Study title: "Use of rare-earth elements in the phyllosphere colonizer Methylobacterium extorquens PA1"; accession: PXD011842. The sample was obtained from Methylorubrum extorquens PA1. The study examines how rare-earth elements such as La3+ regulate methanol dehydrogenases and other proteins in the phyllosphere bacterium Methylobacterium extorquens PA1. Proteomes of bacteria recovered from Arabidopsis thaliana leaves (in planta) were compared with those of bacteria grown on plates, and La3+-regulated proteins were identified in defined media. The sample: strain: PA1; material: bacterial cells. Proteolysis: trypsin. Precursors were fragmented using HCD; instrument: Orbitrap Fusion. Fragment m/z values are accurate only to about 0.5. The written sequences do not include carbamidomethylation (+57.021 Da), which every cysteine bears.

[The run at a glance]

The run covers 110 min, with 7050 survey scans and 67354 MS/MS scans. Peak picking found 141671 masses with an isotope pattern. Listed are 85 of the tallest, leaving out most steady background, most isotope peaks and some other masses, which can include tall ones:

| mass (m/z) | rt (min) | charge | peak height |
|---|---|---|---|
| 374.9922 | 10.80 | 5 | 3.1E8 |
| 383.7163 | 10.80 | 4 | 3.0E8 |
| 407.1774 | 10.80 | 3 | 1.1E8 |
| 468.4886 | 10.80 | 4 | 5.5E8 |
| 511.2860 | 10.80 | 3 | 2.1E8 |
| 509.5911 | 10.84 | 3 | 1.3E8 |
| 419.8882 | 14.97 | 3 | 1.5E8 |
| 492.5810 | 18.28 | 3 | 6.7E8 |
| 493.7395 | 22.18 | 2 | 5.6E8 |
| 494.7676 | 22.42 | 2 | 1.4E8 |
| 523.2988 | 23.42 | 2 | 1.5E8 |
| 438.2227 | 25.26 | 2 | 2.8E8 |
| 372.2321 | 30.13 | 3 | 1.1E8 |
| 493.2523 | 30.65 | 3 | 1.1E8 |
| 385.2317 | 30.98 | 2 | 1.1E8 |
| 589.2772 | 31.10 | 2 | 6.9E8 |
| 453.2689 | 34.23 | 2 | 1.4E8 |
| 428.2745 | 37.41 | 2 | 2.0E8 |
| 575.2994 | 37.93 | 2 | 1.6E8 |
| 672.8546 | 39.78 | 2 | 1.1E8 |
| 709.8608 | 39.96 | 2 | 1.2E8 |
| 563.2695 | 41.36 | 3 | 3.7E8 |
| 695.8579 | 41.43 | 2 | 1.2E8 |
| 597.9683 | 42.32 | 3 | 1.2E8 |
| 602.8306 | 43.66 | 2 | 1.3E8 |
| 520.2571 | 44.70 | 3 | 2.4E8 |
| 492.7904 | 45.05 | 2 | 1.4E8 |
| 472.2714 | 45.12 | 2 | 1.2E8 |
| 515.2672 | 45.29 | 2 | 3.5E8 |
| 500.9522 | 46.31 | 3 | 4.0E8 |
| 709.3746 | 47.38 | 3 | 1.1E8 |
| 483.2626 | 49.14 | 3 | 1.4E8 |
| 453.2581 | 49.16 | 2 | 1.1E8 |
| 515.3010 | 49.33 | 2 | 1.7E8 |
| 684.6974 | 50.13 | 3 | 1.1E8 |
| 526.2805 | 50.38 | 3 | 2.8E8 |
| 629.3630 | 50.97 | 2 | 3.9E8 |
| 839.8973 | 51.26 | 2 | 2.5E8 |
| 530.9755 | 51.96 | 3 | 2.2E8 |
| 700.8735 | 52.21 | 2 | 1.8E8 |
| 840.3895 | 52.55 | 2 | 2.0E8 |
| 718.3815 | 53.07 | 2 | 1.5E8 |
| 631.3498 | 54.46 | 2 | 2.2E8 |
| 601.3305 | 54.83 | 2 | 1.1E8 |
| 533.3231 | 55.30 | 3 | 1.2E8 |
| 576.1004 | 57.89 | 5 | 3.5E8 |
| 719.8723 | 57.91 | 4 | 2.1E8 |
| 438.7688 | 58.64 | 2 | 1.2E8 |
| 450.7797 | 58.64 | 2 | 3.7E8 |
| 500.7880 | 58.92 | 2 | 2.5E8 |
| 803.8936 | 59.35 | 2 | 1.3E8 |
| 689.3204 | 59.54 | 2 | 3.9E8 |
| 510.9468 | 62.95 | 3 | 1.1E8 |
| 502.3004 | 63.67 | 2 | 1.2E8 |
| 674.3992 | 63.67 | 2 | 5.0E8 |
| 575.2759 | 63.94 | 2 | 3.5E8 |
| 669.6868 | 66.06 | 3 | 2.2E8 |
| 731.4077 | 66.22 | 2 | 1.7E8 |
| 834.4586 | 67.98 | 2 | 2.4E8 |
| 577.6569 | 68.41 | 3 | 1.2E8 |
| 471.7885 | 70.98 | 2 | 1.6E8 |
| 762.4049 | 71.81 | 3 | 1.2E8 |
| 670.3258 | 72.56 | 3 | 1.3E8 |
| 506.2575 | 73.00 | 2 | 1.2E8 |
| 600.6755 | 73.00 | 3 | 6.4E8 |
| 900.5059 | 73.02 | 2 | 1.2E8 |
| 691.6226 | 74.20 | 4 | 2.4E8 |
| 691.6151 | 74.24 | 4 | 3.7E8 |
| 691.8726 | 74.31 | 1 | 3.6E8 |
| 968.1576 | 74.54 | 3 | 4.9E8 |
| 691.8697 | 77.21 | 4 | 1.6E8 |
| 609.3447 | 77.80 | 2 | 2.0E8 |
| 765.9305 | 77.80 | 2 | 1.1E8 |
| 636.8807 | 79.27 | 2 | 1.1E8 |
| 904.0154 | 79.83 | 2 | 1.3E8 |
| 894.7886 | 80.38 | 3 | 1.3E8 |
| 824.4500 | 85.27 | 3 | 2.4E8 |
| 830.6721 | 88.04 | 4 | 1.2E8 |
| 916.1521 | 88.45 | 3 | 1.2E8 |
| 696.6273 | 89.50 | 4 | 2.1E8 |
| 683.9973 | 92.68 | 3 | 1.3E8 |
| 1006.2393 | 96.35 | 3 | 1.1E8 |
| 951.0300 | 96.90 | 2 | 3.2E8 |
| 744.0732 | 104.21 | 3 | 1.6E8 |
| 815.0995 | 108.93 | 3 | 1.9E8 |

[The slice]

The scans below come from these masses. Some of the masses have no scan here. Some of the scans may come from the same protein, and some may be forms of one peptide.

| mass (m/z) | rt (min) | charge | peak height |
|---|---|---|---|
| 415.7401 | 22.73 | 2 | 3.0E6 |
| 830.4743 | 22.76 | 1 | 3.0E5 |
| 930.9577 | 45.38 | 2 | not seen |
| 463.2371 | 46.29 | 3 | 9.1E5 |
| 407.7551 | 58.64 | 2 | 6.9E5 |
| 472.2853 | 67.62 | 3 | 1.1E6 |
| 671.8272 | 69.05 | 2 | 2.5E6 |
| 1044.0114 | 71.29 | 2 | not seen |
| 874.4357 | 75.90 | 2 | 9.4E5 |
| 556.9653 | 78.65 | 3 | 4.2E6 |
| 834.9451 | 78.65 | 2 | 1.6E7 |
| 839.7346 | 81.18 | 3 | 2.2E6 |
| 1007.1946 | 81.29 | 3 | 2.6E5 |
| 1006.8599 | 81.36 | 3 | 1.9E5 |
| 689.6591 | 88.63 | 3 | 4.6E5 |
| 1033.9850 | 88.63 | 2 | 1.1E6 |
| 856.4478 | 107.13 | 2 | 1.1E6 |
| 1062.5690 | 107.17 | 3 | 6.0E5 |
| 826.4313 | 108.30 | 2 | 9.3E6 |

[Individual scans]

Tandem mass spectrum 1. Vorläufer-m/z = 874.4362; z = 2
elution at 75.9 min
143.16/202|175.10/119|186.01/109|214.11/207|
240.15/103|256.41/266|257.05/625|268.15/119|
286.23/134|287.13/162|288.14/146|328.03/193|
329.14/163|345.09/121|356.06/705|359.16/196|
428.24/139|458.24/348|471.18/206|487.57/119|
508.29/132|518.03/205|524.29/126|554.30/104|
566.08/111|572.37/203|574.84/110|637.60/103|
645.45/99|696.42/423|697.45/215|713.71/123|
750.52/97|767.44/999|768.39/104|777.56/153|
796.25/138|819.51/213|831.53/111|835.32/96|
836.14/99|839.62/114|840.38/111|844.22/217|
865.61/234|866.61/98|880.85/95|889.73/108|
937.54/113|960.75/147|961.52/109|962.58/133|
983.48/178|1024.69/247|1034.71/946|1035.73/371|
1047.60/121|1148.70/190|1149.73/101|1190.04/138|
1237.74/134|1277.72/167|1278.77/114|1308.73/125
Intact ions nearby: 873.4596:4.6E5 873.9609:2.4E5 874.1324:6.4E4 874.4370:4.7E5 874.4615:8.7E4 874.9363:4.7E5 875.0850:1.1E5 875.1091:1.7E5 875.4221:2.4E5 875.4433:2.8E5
Fragment matches: 143.16 (b1+) | 175.10 (y1+) | 240.15 (b2-NH3+) | 257.05 (b2+) | 356.06 (b3+) | 471.18 (b4+) | 508.29 (y4+) | 518.03 (y10++) | 572.37 (a5+) | 574.84 (y11++) | 696.42 (y6+) | 697.45 (y6+ iso1) | 767.44 (y7+) | 768.39 (y7+ iso1) | 865.61 (parent-H2O++) | 937.54 (y9+) | 1034.71 (y10+) | 1035.73 (y10+ iso1) | 1148.70 (y11+) | 1149.73 (y11+ iso1) | 1277.72 (y12+) | 1278.77 (y12+ iso1)
Best hit: (carb)-VNVDENPGIASTYGIR - 0.85
Protein: Thioredoxin (trxA, A0A1S1P312, Methylorubrum extorquens)

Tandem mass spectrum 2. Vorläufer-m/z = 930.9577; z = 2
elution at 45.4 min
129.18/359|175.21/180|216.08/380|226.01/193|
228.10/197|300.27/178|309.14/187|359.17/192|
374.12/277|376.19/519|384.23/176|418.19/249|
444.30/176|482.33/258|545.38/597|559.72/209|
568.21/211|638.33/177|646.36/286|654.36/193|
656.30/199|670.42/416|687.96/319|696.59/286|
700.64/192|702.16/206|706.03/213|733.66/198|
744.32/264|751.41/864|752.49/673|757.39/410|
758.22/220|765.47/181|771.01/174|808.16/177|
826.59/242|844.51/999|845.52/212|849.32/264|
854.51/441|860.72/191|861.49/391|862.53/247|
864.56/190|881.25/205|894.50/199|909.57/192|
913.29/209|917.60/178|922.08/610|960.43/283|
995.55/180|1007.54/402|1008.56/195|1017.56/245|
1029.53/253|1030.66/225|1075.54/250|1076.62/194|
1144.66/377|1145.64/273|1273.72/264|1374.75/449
Fragment matches: 175.21 (y1+ or b2+) | 228.10 (b3-H2O+) | 374.12 (b4+) | 444.30 (y4+) | 545.38 (y5+) | 687.96 (y12++) | 757.39 (y7+) | 758.22 (y7+ iso1) | 844.51 (y8+) | 845.52 (y8+ iso1) | 854.51 (b8+) | 922.08 (parent-H2O++) | 1007.54 (y9+) | 1008.56 (y9+ iso1) | 1017.56 (b9+) | 1144.66 (y10+) | 1145.64 (y10+ iso1) | 1273.72 (y11+) | 1374.75 (y12+)
Best hit: SSAQITEHYSPDTLVGR - 0.99
Protein: tRNA-binding protein (KEC54_08960, A0AAX3WM52, Methylorubrum extorquens)

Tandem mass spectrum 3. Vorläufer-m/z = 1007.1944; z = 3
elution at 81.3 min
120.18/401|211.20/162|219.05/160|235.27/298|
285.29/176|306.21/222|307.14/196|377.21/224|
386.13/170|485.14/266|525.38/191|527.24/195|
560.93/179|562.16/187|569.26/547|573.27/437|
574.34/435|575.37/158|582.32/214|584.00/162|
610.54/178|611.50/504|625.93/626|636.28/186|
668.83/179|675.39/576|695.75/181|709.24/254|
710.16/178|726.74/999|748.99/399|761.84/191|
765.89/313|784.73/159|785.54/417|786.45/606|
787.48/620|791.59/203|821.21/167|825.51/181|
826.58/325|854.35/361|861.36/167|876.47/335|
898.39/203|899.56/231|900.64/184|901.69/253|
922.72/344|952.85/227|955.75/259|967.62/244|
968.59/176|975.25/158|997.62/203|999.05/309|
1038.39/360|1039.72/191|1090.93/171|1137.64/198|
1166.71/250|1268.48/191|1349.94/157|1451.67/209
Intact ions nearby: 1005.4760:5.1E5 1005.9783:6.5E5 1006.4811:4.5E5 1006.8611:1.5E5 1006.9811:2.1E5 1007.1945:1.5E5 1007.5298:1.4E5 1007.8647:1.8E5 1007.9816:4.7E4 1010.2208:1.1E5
Fragment matches: 120.18 (F immonium) | 527.24 (b5+) | 569.26 (b12++) | 584.00 (y11++) | 625.93 (b13++) | 675.39 (b14++) | 726.74 (y14++) | 748.99 (b15++) | 761.84 (y15++) | 784.73 (b16++) | 825.51 (b8+) | 854.35 (y7+) | 876.47 (b18++) | 922.72 (b9+) | 955.75 (b20++) | 967.62 (y8+) | 968.59 (y8+ iso1) | 1038.39 (y9+) | 1137.64 (b12+) | 1166.71 (y11+) | 1349.94 (b14+) | 1451.67 (y14+)
Best hit: ALLDNAARPSGALVFAPSTGAALSDTQFTR at M+1 - 0.90
Protein: Phage portal protein (KEC54_08335, A0AAX3WLZ3, Methylorubrum extorquens)

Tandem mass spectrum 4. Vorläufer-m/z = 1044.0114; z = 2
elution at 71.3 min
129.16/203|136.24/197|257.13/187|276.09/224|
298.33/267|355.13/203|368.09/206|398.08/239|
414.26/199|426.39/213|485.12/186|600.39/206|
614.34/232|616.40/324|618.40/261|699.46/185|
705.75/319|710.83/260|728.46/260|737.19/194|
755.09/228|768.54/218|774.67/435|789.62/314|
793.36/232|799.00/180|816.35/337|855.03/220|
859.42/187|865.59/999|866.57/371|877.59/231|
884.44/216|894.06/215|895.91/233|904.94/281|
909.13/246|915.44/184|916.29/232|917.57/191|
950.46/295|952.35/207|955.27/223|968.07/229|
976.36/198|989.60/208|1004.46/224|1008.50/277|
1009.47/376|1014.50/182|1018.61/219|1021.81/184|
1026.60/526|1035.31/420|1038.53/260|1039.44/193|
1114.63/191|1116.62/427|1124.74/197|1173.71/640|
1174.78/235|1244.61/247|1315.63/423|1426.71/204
Fragment matches: 129.16 (b2+) | 414.26 (b5+) | 600.39 (y4-H2O+) | 614.34 (b7+) | 618.40 (y4+) | 705.75 (y5+) | 915.44 (y8-NH3+) | 1008.50 (y21++) | 1035.31 (parent-H2O++) | 1116.62 (y10+) | 1173.71 (y11+) | 1174.78 (y11+ iso1) | 1244.61 (y12+) | 1315.63 (y13+)
Best hit: AGGLDLSSAAAGPSGGLSWQER - 0.90
Protein: Choline/carnitine/betaine transporter (Mchl_4866, B7KSG3, Methylorubrum extorquens)

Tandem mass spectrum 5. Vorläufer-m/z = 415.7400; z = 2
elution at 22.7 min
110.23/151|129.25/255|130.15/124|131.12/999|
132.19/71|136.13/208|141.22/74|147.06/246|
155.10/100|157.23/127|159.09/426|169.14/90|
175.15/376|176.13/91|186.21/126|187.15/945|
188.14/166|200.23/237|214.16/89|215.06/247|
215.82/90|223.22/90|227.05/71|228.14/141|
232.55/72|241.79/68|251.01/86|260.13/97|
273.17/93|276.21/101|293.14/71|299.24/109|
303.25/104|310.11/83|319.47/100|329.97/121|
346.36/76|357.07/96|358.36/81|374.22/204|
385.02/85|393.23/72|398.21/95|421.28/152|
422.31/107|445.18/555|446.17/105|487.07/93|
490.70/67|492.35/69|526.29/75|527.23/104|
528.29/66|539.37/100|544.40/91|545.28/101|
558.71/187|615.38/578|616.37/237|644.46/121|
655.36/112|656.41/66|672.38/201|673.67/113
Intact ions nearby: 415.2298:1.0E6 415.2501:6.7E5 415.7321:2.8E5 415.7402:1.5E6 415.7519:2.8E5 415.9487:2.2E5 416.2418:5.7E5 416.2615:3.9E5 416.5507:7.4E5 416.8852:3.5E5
Fragment matches: 131.12 (a2+) | 147.06 (y1+) | 159.09 (b2+) | 223.22 (y4++) | 260.13 (y2+) | 273.17 (b3+) | 374.22 (y3+) | 445.18 (y4+) | 446.17 (y4+ iso1) | 655.36 (y6-NH3+) | 672.38 (y6+)
Best hit: SANIANLK - 0.99
Protein: Phenylalanine--tRNA ligase alpha subunit (pheS, A0A2N9AUF0, Methylorubrum extorquens)

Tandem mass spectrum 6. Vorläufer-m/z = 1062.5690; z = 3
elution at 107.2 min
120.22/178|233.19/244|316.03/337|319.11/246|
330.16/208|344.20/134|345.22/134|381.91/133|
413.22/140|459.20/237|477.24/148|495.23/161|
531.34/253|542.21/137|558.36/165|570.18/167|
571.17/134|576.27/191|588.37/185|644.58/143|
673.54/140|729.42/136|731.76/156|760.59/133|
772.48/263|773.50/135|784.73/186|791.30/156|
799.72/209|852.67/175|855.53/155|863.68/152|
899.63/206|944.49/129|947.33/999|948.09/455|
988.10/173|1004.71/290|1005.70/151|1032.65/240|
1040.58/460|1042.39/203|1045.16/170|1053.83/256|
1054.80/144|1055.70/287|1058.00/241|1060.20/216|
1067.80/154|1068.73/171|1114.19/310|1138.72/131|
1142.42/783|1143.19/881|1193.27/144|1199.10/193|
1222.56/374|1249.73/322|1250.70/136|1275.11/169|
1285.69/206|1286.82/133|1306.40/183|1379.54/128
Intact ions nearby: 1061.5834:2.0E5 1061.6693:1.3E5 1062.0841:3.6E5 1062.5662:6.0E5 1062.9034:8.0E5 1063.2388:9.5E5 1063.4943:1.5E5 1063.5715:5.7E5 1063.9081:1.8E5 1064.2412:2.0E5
Fragment matches: 233.19 (a2+) | 316.03 (y6++) | 319.11 (y3+) | 330.16 (b3-H2O+) | 459.20 (b4-H2O+) | 477.24 (b4+) | 531.34 (y5+) | 558.36 (b5-H2O+) | 576.27 (b5+) | 772.48 (b7-H2O+) | 773.50 (b7-H2O+ iso1) | 855.53 (y8+) | 947.33 (y19++) | 1004.71 (y20++) | 1060.20 (b21++) | 1067.80 (y10+) | 1138.72 (y11+) | 1142.42 (y23++) | 1199.10 (y24++) | 1285.69 (y12+) | 1286.82 (y12+ iso1)
Best hit: FLSEVLTLGFADPAGAVVLFAPDKPVPDGSR - 0.90
Protein: tRNA-binding protein (KEC54_08960, A0AAX3WM52, Methylorubrum extorquens)

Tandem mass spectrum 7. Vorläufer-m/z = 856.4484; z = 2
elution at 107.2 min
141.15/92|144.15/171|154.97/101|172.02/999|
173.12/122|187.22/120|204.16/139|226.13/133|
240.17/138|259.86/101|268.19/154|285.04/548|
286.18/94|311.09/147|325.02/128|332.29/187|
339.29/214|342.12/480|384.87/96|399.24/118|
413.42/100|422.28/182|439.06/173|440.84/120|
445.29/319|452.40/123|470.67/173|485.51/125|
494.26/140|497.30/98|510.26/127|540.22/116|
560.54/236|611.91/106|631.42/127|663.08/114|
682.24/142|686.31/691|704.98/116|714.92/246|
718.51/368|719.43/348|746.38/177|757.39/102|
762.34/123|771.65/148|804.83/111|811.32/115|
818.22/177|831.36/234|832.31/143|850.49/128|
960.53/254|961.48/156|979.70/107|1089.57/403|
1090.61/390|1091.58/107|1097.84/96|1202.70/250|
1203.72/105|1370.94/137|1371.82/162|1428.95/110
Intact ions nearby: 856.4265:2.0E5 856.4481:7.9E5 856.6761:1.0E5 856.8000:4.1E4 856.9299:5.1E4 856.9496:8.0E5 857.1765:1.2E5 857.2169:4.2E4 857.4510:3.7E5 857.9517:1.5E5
Fragment matches: 144.15 (a1+) | 172.02 (b1+) | 187.22 (y2-NH3+) | 204.16 (y2+) | 268.19 (b2-NH3+) | 285.04 (b2+) | 325.02 (b3-NH3+) | 332.29 (y3+) | 342.12 (b3+) | 422.28 (b4-NH3+) | 439.06 (b4+) | 445.29 (y4+) | 510.26 (b5+) | 560.54 (y5+) | 631.42 (y6+) | 686.31 (y13++) | 718.51 (y7+) | 831.36 (y8+) | 832.31 (y8+ iso1) | 960.53 (y9+) | 961.48 (y9+ iso1) | 1089.57 (y10+) | 1202.70 (y11+) | 1203.72 (y11+ iso1) | 1370.94 (y13+)
Best hit: (carb)-QIGPALEEISADLQGK - 0.90
Protein: Thioredoxin (trxA, A0A1S1P312, Methylorubrum extorquens)

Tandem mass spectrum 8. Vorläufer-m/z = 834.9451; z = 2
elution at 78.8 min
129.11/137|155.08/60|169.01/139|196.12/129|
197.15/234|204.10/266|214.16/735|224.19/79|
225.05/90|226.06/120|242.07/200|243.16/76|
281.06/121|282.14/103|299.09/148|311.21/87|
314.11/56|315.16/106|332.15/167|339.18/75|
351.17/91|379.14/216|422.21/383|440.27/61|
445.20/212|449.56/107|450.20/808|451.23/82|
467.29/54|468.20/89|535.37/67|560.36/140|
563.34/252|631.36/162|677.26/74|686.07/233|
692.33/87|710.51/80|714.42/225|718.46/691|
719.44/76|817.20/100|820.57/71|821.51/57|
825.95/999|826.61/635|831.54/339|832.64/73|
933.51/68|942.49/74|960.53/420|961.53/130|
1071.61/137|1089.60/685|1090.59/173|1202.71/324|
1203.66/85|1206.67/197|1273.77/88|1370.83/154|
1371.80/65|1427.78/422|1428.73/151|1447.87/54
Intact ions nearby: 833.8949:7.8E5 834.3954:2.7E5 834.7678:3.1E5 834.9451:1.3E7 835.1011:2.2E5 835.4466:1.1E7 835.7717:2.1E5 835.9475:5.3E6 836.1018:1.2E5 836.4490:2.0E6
Compared with scan 7, the neutral mass is about 43.01 Da lighter. Shared peaks include scan 7's y6+, y7+, y8+, y9+, y10+, y11+, y13+ and y13++. Moved by the same mass: scan 7's b2+ to 242.07, b3+ to 299.09, b5+ to 467.29.
Fragment matches: 129.11 (y1-H2O+) | 204.10 (y2+) | 214.16 (a2+) | 224.19 (b2-H2O+) | 225.05 (b2-NH3+) | 242.07 (b2+) | 281.06 (b3-H2O+) | 299.09 (b3+) | 314.11 (y3-H2O+) | 315.16 (y3-NH3+) | 332.15 (y3+) | 379.14 (b4-NH3+) | 445.20 (y4+) | 450.20 (b5-NH3+) | 451.23 (b5-NH3+ iso1) | 467.29 (b5+) | 560.36 (y5+) | 563.34 (b6-NH3+) | 631.36 (y6+) | 686.07 (y13++) | 692.33 (b7-NH3+) | 714.42 (y14++) | 718.46 (y7+) | 719.44 (y7+ iso1) | 820.57 (b8-H2O+) | 825.95 (parent-H2O++) | 831.54 (y8+) | 832.64 (y8+ iso1) | 933.51 (b9-H2O+) | 942.49 (y9-H2O+) | 960.53 (y9+) | 961.53 (y9+ iso1) | 1071.61 (y10-H2O+) | 1089.60 (y10+) | 1090.59 (y10+ iso1) | 1202.71 (y11+) | 1203.66 (y11+ iso1) | 1206.67 (b12-H2O+) | 1273.77 (y12+) | 1370.83 (y13+) | 1371.80 (y13+ iso1) | 1427.78 (y14+) | 1428.73 (y14+ iso1) | 1447.87 (b14-H2O+)
Best hit: QIGPALEEISADLQGK - 0.99
Protein: Thioredoxin (trxA, A0A1S1P312, Methylorubrum extorquens)

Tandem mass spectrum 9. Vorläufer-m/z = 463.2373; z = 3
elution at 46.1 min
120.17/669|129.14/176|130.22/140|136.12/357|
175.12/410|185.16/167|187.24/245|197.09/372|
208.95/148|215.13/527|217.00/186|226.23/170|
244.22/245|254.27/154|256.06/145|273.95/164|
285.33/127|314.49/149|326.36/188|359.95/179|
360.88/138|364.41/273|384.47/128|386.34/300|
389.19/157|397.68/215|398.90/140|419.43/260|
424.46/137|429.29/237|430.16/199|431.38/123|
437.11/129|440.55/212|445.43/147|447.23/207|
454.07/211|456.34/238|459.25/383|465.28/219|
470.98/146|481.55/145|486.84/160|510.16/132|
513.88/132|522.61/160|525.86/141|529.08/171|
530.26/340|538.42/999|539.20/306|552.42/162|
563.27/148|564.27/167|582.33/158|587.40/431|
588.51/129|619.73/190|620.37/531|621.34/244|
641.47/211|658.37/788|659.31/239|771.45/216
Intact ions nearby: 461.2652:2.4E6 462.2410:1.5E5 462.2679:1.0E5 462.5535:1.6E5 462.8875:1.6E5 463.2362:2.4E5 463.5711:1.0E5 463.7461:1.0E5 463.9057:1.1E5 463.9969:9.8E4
Fragment matches: 120.17 (F immonium) | 175.12 (y1+) | 215.13 (a2+) | 386.34 (y6++) | 459.25 (y3+ or b4+) | 465.28 (y8++ or b9++) | 587.40 (y4+) | 588.51 (y4+ iso1) | 658.37 (y5+) | 659.31 (y5+ iso1) | 771.45 (y6+)
Best hit: ELTDGTLAQFHR - 0.99
Protein: Cysteine--tRNA ligase (cysS, A0AAX3WHI1, Methylorubrum extorquens)

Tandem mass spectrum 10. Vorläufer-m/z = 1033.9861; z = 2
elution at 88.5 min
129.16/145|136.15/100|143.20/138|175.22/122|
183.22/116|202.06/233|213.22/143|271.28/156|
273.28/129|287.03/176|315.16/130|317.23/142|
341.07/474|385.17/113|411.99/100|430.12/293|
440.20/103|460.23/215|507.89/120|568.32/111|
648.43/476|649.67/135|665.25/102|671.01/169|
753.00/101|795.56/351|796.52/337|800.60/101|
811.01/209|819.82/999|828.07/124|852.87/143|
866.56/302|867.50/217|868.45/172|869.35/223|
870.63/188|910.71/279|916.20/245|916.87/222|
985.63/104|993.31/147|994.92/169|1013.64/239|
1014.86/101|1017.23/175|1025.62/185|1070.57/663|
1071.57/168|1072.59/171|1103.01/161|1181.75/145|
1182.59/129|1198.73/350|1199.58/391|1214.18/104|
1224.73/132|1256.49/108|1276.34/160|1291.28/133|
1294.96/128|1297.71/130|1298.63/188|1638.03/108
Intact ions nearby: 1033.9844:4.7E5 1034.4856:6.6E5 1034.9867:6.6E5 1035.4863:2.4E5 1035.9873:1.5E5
Fragment matches: 175.22 (y1+) | 202.06 (b3+) | 273.28 (y2-NH3+) | 315.16 (b4+) | 430.12 (b5+) | 460.23 (y4+) | 648.43 (y6+) | 795.56 (y7+) | 819.82 (y15++) | 866.56 (y8+) | 867.50 (y8+ iso1) | 869.35 (b9+) | 1013.64 (y9+) | 1070.57 (y10+) | 1071.57 (y10+ iso1) | 1198.73 (y11+) | 1297.71 (y12+) | 1638.03 (y15+)
Best hit: SGGLDPDQVQGFAFGMGIDR - 0.99
Protein: Phenylalanine--tRNA ligase alpha subunit (pheS, A0A2N9AUF0, Methylorubrum extorquens)

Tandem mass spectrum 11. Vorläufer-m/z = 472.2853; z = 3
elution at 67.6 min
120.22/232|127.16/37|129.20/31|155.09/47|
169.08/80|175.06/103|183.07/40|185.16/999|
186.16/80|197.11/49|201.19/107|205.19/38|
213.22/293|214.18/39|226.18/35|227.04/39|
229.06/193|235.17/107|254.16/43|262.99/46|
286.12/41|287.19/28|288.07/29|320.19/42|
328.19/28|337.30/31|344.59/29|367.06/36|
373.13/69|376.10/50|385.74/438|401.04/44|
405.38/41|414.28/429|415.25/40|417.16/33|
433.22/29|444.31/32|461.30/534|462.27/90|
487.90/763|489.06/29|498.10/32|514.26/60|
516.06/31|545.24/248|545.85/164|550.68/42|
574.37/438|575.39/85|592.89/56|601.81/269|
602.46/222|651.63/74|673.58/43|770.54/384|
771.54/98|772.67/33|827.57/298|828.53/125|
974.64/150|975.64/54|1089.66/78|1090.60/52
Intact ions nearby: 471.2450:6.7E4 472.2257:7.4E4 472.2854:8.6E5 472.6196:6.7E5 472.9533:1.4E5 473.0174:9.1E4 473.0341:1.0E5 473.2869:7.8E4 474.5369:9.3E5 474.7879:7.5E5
Fragment matches: 120.22 (F immonium) | 175.06 (y1+) | 185.16 (a2+) | 213.22 (b2+) | 337.30 (y6++) | 385.74 (y7++) | 414.28 (y8++) | 444.31 (y4-NH3+) | 461.30 (y4+) | 462.27 (y4+ iso1) | 487.90 (y9++) | 545.24 (y10++) | 574.37 (y5+) | 575.39 (y5+ iso1) | 592.89 (y11-H2O++) | 601.81 (y11++) | 651.63 (y12++) | 673.58 (y6+) | 770.54 (y7+) | 771.54 (y7+ iso1) | 827.57 (y8+) | 828.53 (y8+ iso1) | 974.64 (y9+) | 975.64 (y9+ iso1) | 1089.66 (y10+) | 1090.60 (y10+ iso1)
Best hit: LVIDFGPVIGTKR - 0.99
Protein: tRNA-binding protein (KEC54_08960, A0AAX3WM52, Methylorubrum extorquens)

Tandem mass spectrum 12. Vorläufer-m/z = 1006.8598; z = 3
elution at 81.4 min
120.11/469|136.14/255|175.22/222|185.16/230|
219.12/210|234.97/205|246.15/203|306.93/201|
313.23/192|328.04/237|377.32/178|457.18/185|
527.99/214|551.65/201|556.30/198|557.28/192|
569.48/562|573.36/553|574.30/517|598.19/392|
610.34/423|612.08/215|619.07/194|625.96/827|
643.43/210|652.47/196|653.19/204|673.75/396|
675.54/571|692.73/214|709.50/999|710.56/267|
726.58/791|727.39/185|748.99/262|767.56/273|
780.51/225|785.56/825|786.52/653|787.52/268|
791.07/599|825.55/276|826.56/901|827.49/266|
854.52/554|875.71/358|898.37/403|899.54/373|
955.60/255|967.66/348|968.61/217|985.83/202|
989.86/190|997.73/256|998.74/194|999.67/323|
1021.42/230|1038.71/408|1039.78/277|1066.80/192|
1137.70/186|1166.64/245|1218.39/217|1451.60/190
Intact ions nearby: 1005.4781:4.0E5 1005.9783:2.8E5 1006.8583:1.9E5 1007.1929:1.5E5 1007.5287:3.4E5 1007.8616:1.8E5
Fragment matches: 120.11 (F immonium) | 175.22 (y1+) | 185.16 (b2+) | 551.65 (y4+) | 569.48 (b12++) | 625.96 (b13++) | 652.47 (y5+) | 675.54 (b14++) | 726.58 (y14++) | 748.99 (b15++) | 767.56 (y6+) | 825.55 (b8+) | 854.52 (y7+) | 955.60 (b20++) | 967.66 (y8+) | 968.61 (y8+ iso1) | 1038.71 (y9+) | 1039.78 (y9+ iso1) | 1066.80 (b11+) | 1137.70 (b12+) | 1166.64 (y11+) | 1451.60 (y14+)
Best hit: ALLDNAARPSGALVFAPSTGAALSDTQFTR - 0.99
Protein: Phage portal protein (KEC54_08335, A0AAX3WLZ3, Methylorubrum extorquens)

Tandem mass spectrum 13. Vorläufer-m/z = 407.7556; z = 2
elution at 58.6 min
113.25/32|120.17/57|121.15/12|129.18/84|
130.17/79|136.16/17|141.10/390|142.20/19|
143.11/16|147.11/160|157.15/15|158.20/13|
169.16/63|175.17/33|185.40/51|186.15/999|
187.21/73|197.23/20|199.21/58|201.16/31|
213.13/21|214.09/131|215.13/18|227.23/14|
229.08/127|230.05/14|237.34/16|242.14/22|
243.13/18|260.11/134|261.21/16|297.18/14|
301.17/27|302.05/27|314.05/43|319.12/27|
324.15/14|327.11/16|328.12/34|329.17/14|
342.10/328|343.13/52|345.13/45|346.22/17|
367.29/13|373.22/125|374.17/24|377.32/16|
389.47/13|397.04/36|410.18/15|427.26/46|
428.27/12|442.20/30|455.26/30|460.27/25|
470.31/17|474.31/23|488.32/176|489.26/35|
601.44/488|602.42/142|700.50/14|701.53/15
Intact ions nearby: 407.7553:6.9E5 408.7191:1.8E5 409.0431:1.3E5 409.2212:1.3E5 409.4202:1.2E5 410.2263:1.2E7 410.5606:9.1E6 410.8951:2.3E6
Fragment matches: 129.18 (y1-H2O+) | 147.11 (y1+) | 213.13 (b2+) | 242.14 (y2-H2O+) | 260.11 (y2+) | 373.22 (y3+) | 374.17 (y3+ iso1) | 442.20 (b4+) | 488.32 (y4+) | 489.26 (y4+ iso1)
Best hit: VINDLLK - 0.65
Protein: Choline/carnitine/betaine transporter (Mchl_4866, B7KSG3, Methylorubrum extorquens), if the peptide is right

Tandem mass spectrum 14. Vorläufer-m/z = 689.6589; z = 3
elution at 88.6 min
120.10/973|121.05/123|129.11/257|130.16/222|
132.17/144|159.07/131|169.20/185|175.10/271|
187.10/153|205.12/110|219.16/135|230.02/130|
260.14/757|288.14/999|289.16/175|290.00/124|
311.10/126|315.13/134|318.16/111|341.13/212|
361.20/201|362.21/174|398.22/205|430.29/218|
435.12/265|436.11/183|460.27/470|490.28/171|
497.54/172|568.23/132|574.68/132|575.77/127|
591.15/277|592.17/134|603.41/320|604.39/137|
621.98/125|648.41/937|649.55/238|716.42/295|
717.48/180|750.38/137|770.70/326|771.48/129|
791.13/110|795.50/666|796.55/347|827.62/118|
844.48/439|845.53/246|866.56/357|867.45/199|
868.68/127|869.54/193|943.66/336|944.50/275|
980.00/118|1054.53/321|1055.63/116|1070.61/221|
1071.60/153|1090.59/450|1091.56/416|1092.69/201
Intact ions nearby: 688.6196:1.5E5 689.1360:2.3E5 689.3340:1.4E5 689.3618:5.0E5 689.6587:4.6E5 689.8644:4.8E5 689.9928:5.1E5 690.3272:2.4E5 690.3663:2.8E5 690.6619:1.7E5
The same neutral mass as scan 10, in a different charge state and at about the same time. Shared peaks include scan 10's b5+, b9+, y1+, y4+, y6+, y7+, y8+ and y10+.
Fragment matches: 120.10 (F immonium) | 175.10 (y1+) | 315.13 (b4+) | 430.29 (b5+) | 460.27 (y4+) | 490.28 (b10-H2O++) | 648.41 (y6+) | 770.70 (y14++) | 795.50 (y7+) | 796.55 (y7+ iso1) | 866.56 (y8+) | 867.45 (y8+ iso1) | 869.54 (b9+) | 1054.53 (b11+) | 1055.63 (b11+ iso1) | 1070.61 (y10+) | 1071.60 (y10+ iso1)
Best hit: SGGLDPDQVQGFAFGMGIDR - 0.99
Protein: Phenylalanine--tRNA ligase alpha subunit (pheS, A0A2N9AUF0, Methylorubrum extorquens)

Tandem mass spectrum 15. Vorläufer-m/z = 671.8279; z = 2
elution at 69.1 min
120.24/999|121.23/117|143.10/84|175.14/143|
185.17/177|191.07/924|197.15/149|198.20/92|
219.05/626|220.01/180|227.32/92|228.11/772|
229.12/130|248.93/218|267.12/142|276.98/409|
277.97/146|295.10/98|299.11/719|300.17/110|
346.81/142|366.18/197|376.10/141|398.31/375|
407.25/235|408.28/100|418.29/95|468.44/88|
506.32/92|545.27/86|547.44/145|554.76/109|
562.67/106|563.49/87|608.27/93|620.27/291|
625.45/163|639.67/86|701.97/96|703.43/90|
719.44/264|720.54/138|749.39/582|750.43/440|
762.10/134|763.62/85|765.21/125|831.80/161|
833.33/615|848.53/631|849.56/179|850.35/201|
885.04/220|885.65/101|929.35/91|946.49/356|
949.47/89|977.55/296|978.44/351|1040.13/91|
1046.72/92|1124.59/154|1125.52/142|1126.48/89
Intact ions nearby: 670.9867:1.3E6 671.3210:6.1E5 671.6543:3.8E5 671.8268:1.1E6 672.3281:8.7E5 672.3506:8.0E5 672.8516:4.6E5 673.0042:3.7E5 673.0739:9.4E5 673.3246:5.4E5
Fragment matches: 120.24 (F immonium) | 175.14 (y1+) | 191.07 (a2+) | 219.05 (b2+) | 366.18 (b3+) | 407.25 (y3+) | 506.32 (y4+) | 620.27 (y5+) | 749.39 (y6+) | 848.53 (y7+) | 849.56 (y7+ iso1) | 977.55 (y8+) | 1124.59 (y9+)
Best hit: AFFEVENVTMR - 0.99
Protein: Phenylalanine--tRNA ligase alpha subunit (pheS, A0A2N9AUF0, Methylorubrum extorquens)

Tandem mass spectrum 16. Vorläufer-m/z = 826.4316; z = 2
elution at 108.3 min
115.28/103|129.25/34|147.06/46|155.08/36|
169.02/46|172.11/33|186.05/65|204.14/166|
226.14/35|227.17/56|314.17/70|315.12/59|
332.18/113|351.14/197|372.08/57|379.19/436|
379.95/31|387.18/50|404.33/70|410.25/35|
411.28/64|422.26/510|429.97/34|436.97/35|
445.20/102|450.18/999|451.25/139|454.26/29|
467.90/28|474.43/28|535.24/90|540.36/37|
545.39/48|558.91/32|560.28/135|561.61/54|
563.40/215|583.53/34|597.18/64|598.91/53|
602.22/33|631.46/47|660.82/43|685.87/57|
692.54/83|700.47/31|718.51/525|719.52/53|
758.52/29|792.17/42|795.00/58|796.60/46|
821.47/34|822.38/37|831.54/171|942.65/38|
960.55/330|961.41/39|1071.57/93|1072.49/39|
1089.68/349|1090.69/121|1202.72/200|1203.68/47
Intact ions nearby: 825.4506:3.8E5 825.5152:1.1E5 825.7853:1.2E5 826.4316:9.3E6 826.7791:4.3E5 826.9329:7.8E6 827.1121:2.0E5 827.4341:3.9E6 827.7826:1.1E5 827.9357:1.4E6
Against scan 8, the neutral mass is about 17.03 Da lighter. The peaks in common include scan 8's y5+, y6+, y7+, y8+, y9+, y10+, y11+ and y13++. Moved by the same mass: that scan's b5+ to 450.18.
Fragment matches: 129.25 (y1-H2O+) | 147.06 (y1+) | 204.14 (y2+) | 314.17 (y3-H2O+) | 332.18 (y3+) | 351.14 (a4+) | 379.19 (b4+) | 422.26 (a5+) | 445.20 (y4+) | 450.18 (b5+) | 451.25 (b5+ iso1) | 535.24 (a6+) | 560.28 (y5+) | 563.40 (b6+) | 631.46 (y6+) | 685.87 (y13++) | 692.54 (b7+) | 700.47 (y7-H2O+) | 718.51 (y7+) | 719.52 (y7+ iso1) | 821.47 (b8+) | 831.54 (y8+) | 942.65 (y9-H2O+) | 960.55 (y9+) | 961.41 (y9+ iso1) | 1071.57 (y10-H2O+) | 1089.68 (y10+) | 1090.69 (y10+ iso1) | 1202.72 (y11+) | 1203.68 (y11+ iso1)
Best hit: (pyro)-QIGPALEEISADLQGK - 0.99
Protein: Thioredoxin (trxA, A0A1S1P312, Methylorubrum extorquens)

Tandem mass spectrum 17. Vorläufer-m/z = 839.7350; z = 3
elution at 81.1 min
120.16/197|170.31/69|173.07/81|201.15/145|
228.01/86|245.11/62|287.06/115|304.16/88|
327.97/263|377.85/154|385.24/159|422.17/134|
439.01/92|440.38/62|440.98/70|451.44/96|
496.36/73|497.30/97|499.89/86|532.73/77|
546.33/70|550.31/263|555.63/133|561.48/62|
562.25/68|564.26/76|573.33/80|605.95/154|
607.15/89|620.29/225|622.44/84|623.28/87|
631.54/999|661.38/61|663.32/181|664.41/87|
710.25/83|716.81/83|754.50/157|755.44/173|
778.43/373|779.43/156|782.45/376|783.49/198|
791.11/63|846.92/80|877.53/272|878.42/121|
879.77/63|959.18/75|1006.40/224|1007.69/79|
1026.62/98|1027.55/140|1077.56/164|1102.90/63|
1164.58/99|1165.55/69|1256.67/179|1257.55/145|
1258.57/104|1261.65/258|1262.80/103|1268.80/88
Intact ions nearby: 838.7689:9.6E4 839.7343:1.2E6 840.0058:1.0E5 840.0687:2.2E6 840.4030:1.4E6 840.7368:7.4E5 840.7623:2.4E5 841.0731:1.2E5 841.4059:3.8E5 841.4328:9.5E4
Fragment matches: 120.16 (F immonium) | 201.15 (b3++) | 304.16 (b2+) | 422.17 (y3+) | 440.38 (b7++) | 550.31 (y4+) | 564.26 (b9++) | 622.44 (y11-H2O++) | 631.54 (y11++) | 663.32 (y5+) | 664.41 (y5+ iso1) | 754.50 (a6+) | 778.43 (y6+) | 779.43 (y6+ iso1) | 782.45 (b6+) | 783.49 (b6+ iso1) | 791.11 (y20+++) | 877.53 (y7+) | 878.42 (y7+ iso1) | 1026.62 (b8+) | 1077.56 (y9+) | 1164.58 (y10+) | 1165.55 (y10+ iso1) | 1256.67 (b10+) | 1257.55 (b10+ iso1) | 1261.65 (y11+) | 1262.80 (y11+ iso1)
Best hit: FRPSFFPFTEPSAEVDIQCSR - 0.99
Protein: Phenylalanine--tRNA ligase alpha subunit (pheS, A0A2N9AUF0, Methylorubrum extorquens)

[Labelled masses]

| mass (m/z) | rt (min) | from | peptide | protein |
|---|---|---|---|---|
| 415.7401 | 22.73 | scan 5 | SANIANLK | pheS |
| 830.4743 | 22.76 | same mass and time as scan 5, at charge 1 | SANIANLK | pheS |
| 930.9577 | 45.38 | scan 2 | SSAQITEHYSPDTLVGR | tRNA-binding protein (A0AAX3WM52) |
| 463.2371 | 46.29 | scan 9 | ELTDGTLAQFHR | cysS |
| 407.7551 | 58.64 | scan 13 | VINDLLK (uncertain) | Choline/carnitine/betaine transporter (B7KSG3), if the peptide is right |
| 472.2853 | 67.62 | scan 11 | LVIDFGPVIGTKR | tRNA-binding protein (A0AAX3WM52) |
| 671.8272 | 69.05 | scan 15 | AFFEVENVTMR | pheS |
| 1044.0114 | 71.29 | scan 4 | AGGLDLSSAAAGPSGGLSWQER | Choline/carnitine/betaine transporter (B7KSG3) |
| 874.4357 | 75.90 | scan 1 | (carb)-VNVDENPGIASTYGIR | trxA |
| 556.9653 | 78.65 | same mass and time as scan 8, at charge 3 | QIGPALEEISADLQGK | trxA |
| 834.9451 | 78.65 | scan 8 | QIGPALEEISADLQGK | trxA |
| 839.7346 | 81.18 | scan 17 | FRPSFFPFTEPSAEVDIQCSR | pheS |
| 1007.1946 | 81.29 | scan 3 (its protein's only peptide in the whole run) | ALLDNAARPSGALVFAPSTGAALSDTQFTR at M+1 | Phage portal protein (A0AAX3WLZ3) (rests on one peptide) |
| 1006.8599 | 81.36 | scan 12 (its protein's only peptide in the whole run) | ALLDNAARPSGALVFAPSTGAALSDTQFTR | Phage portal protein (A0AAX3WLZ3) (rests on one peptide) |
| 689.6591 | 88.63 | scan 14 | SGGLDPDQVQGFAFGMGIDR | pheS |
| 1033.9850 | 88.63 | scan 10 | SGGLDPDQVQGFAFGMGIDR | pheS |
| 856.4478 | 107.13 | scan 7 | (carb)-QIGPALEEISADLQGK | trxA |
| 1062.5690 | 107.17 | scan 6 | FLSEVLTLGFADPAGAVVLFAPDKPVPDGSR | tRNA-binding protein (A0AAX3WM52) |
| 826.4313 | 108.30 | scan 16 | (pyro)-QIGPALEEISADLQGK | trxA |

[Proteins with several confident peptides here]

- Scans 1, 7, 8 and 16: 2 peptides of Thioredoxin (trxA, A0A1S1P312, Methylorubrum extorquens). These scans cover residues 36-51 and 57-72 of its 106 residues.
- Scans 2, 6 and 11: 3 peptides of tRNA-binding protein (KEC54_08960, A0AAX3WM52, Methylorubrum extorquens). These scans cover residues 46-75 and 91-121 of its 123 residues.
- Scans 5, 10, 14, 15 and 17: 4 peptides of Phenylalanine--tRNA ligase alpha subunit (pheS, A0A2N9AUF0, Methylorubrum extorquens). These scans cover residues 223-230, 239-270 and 299-318 of its 359 residues.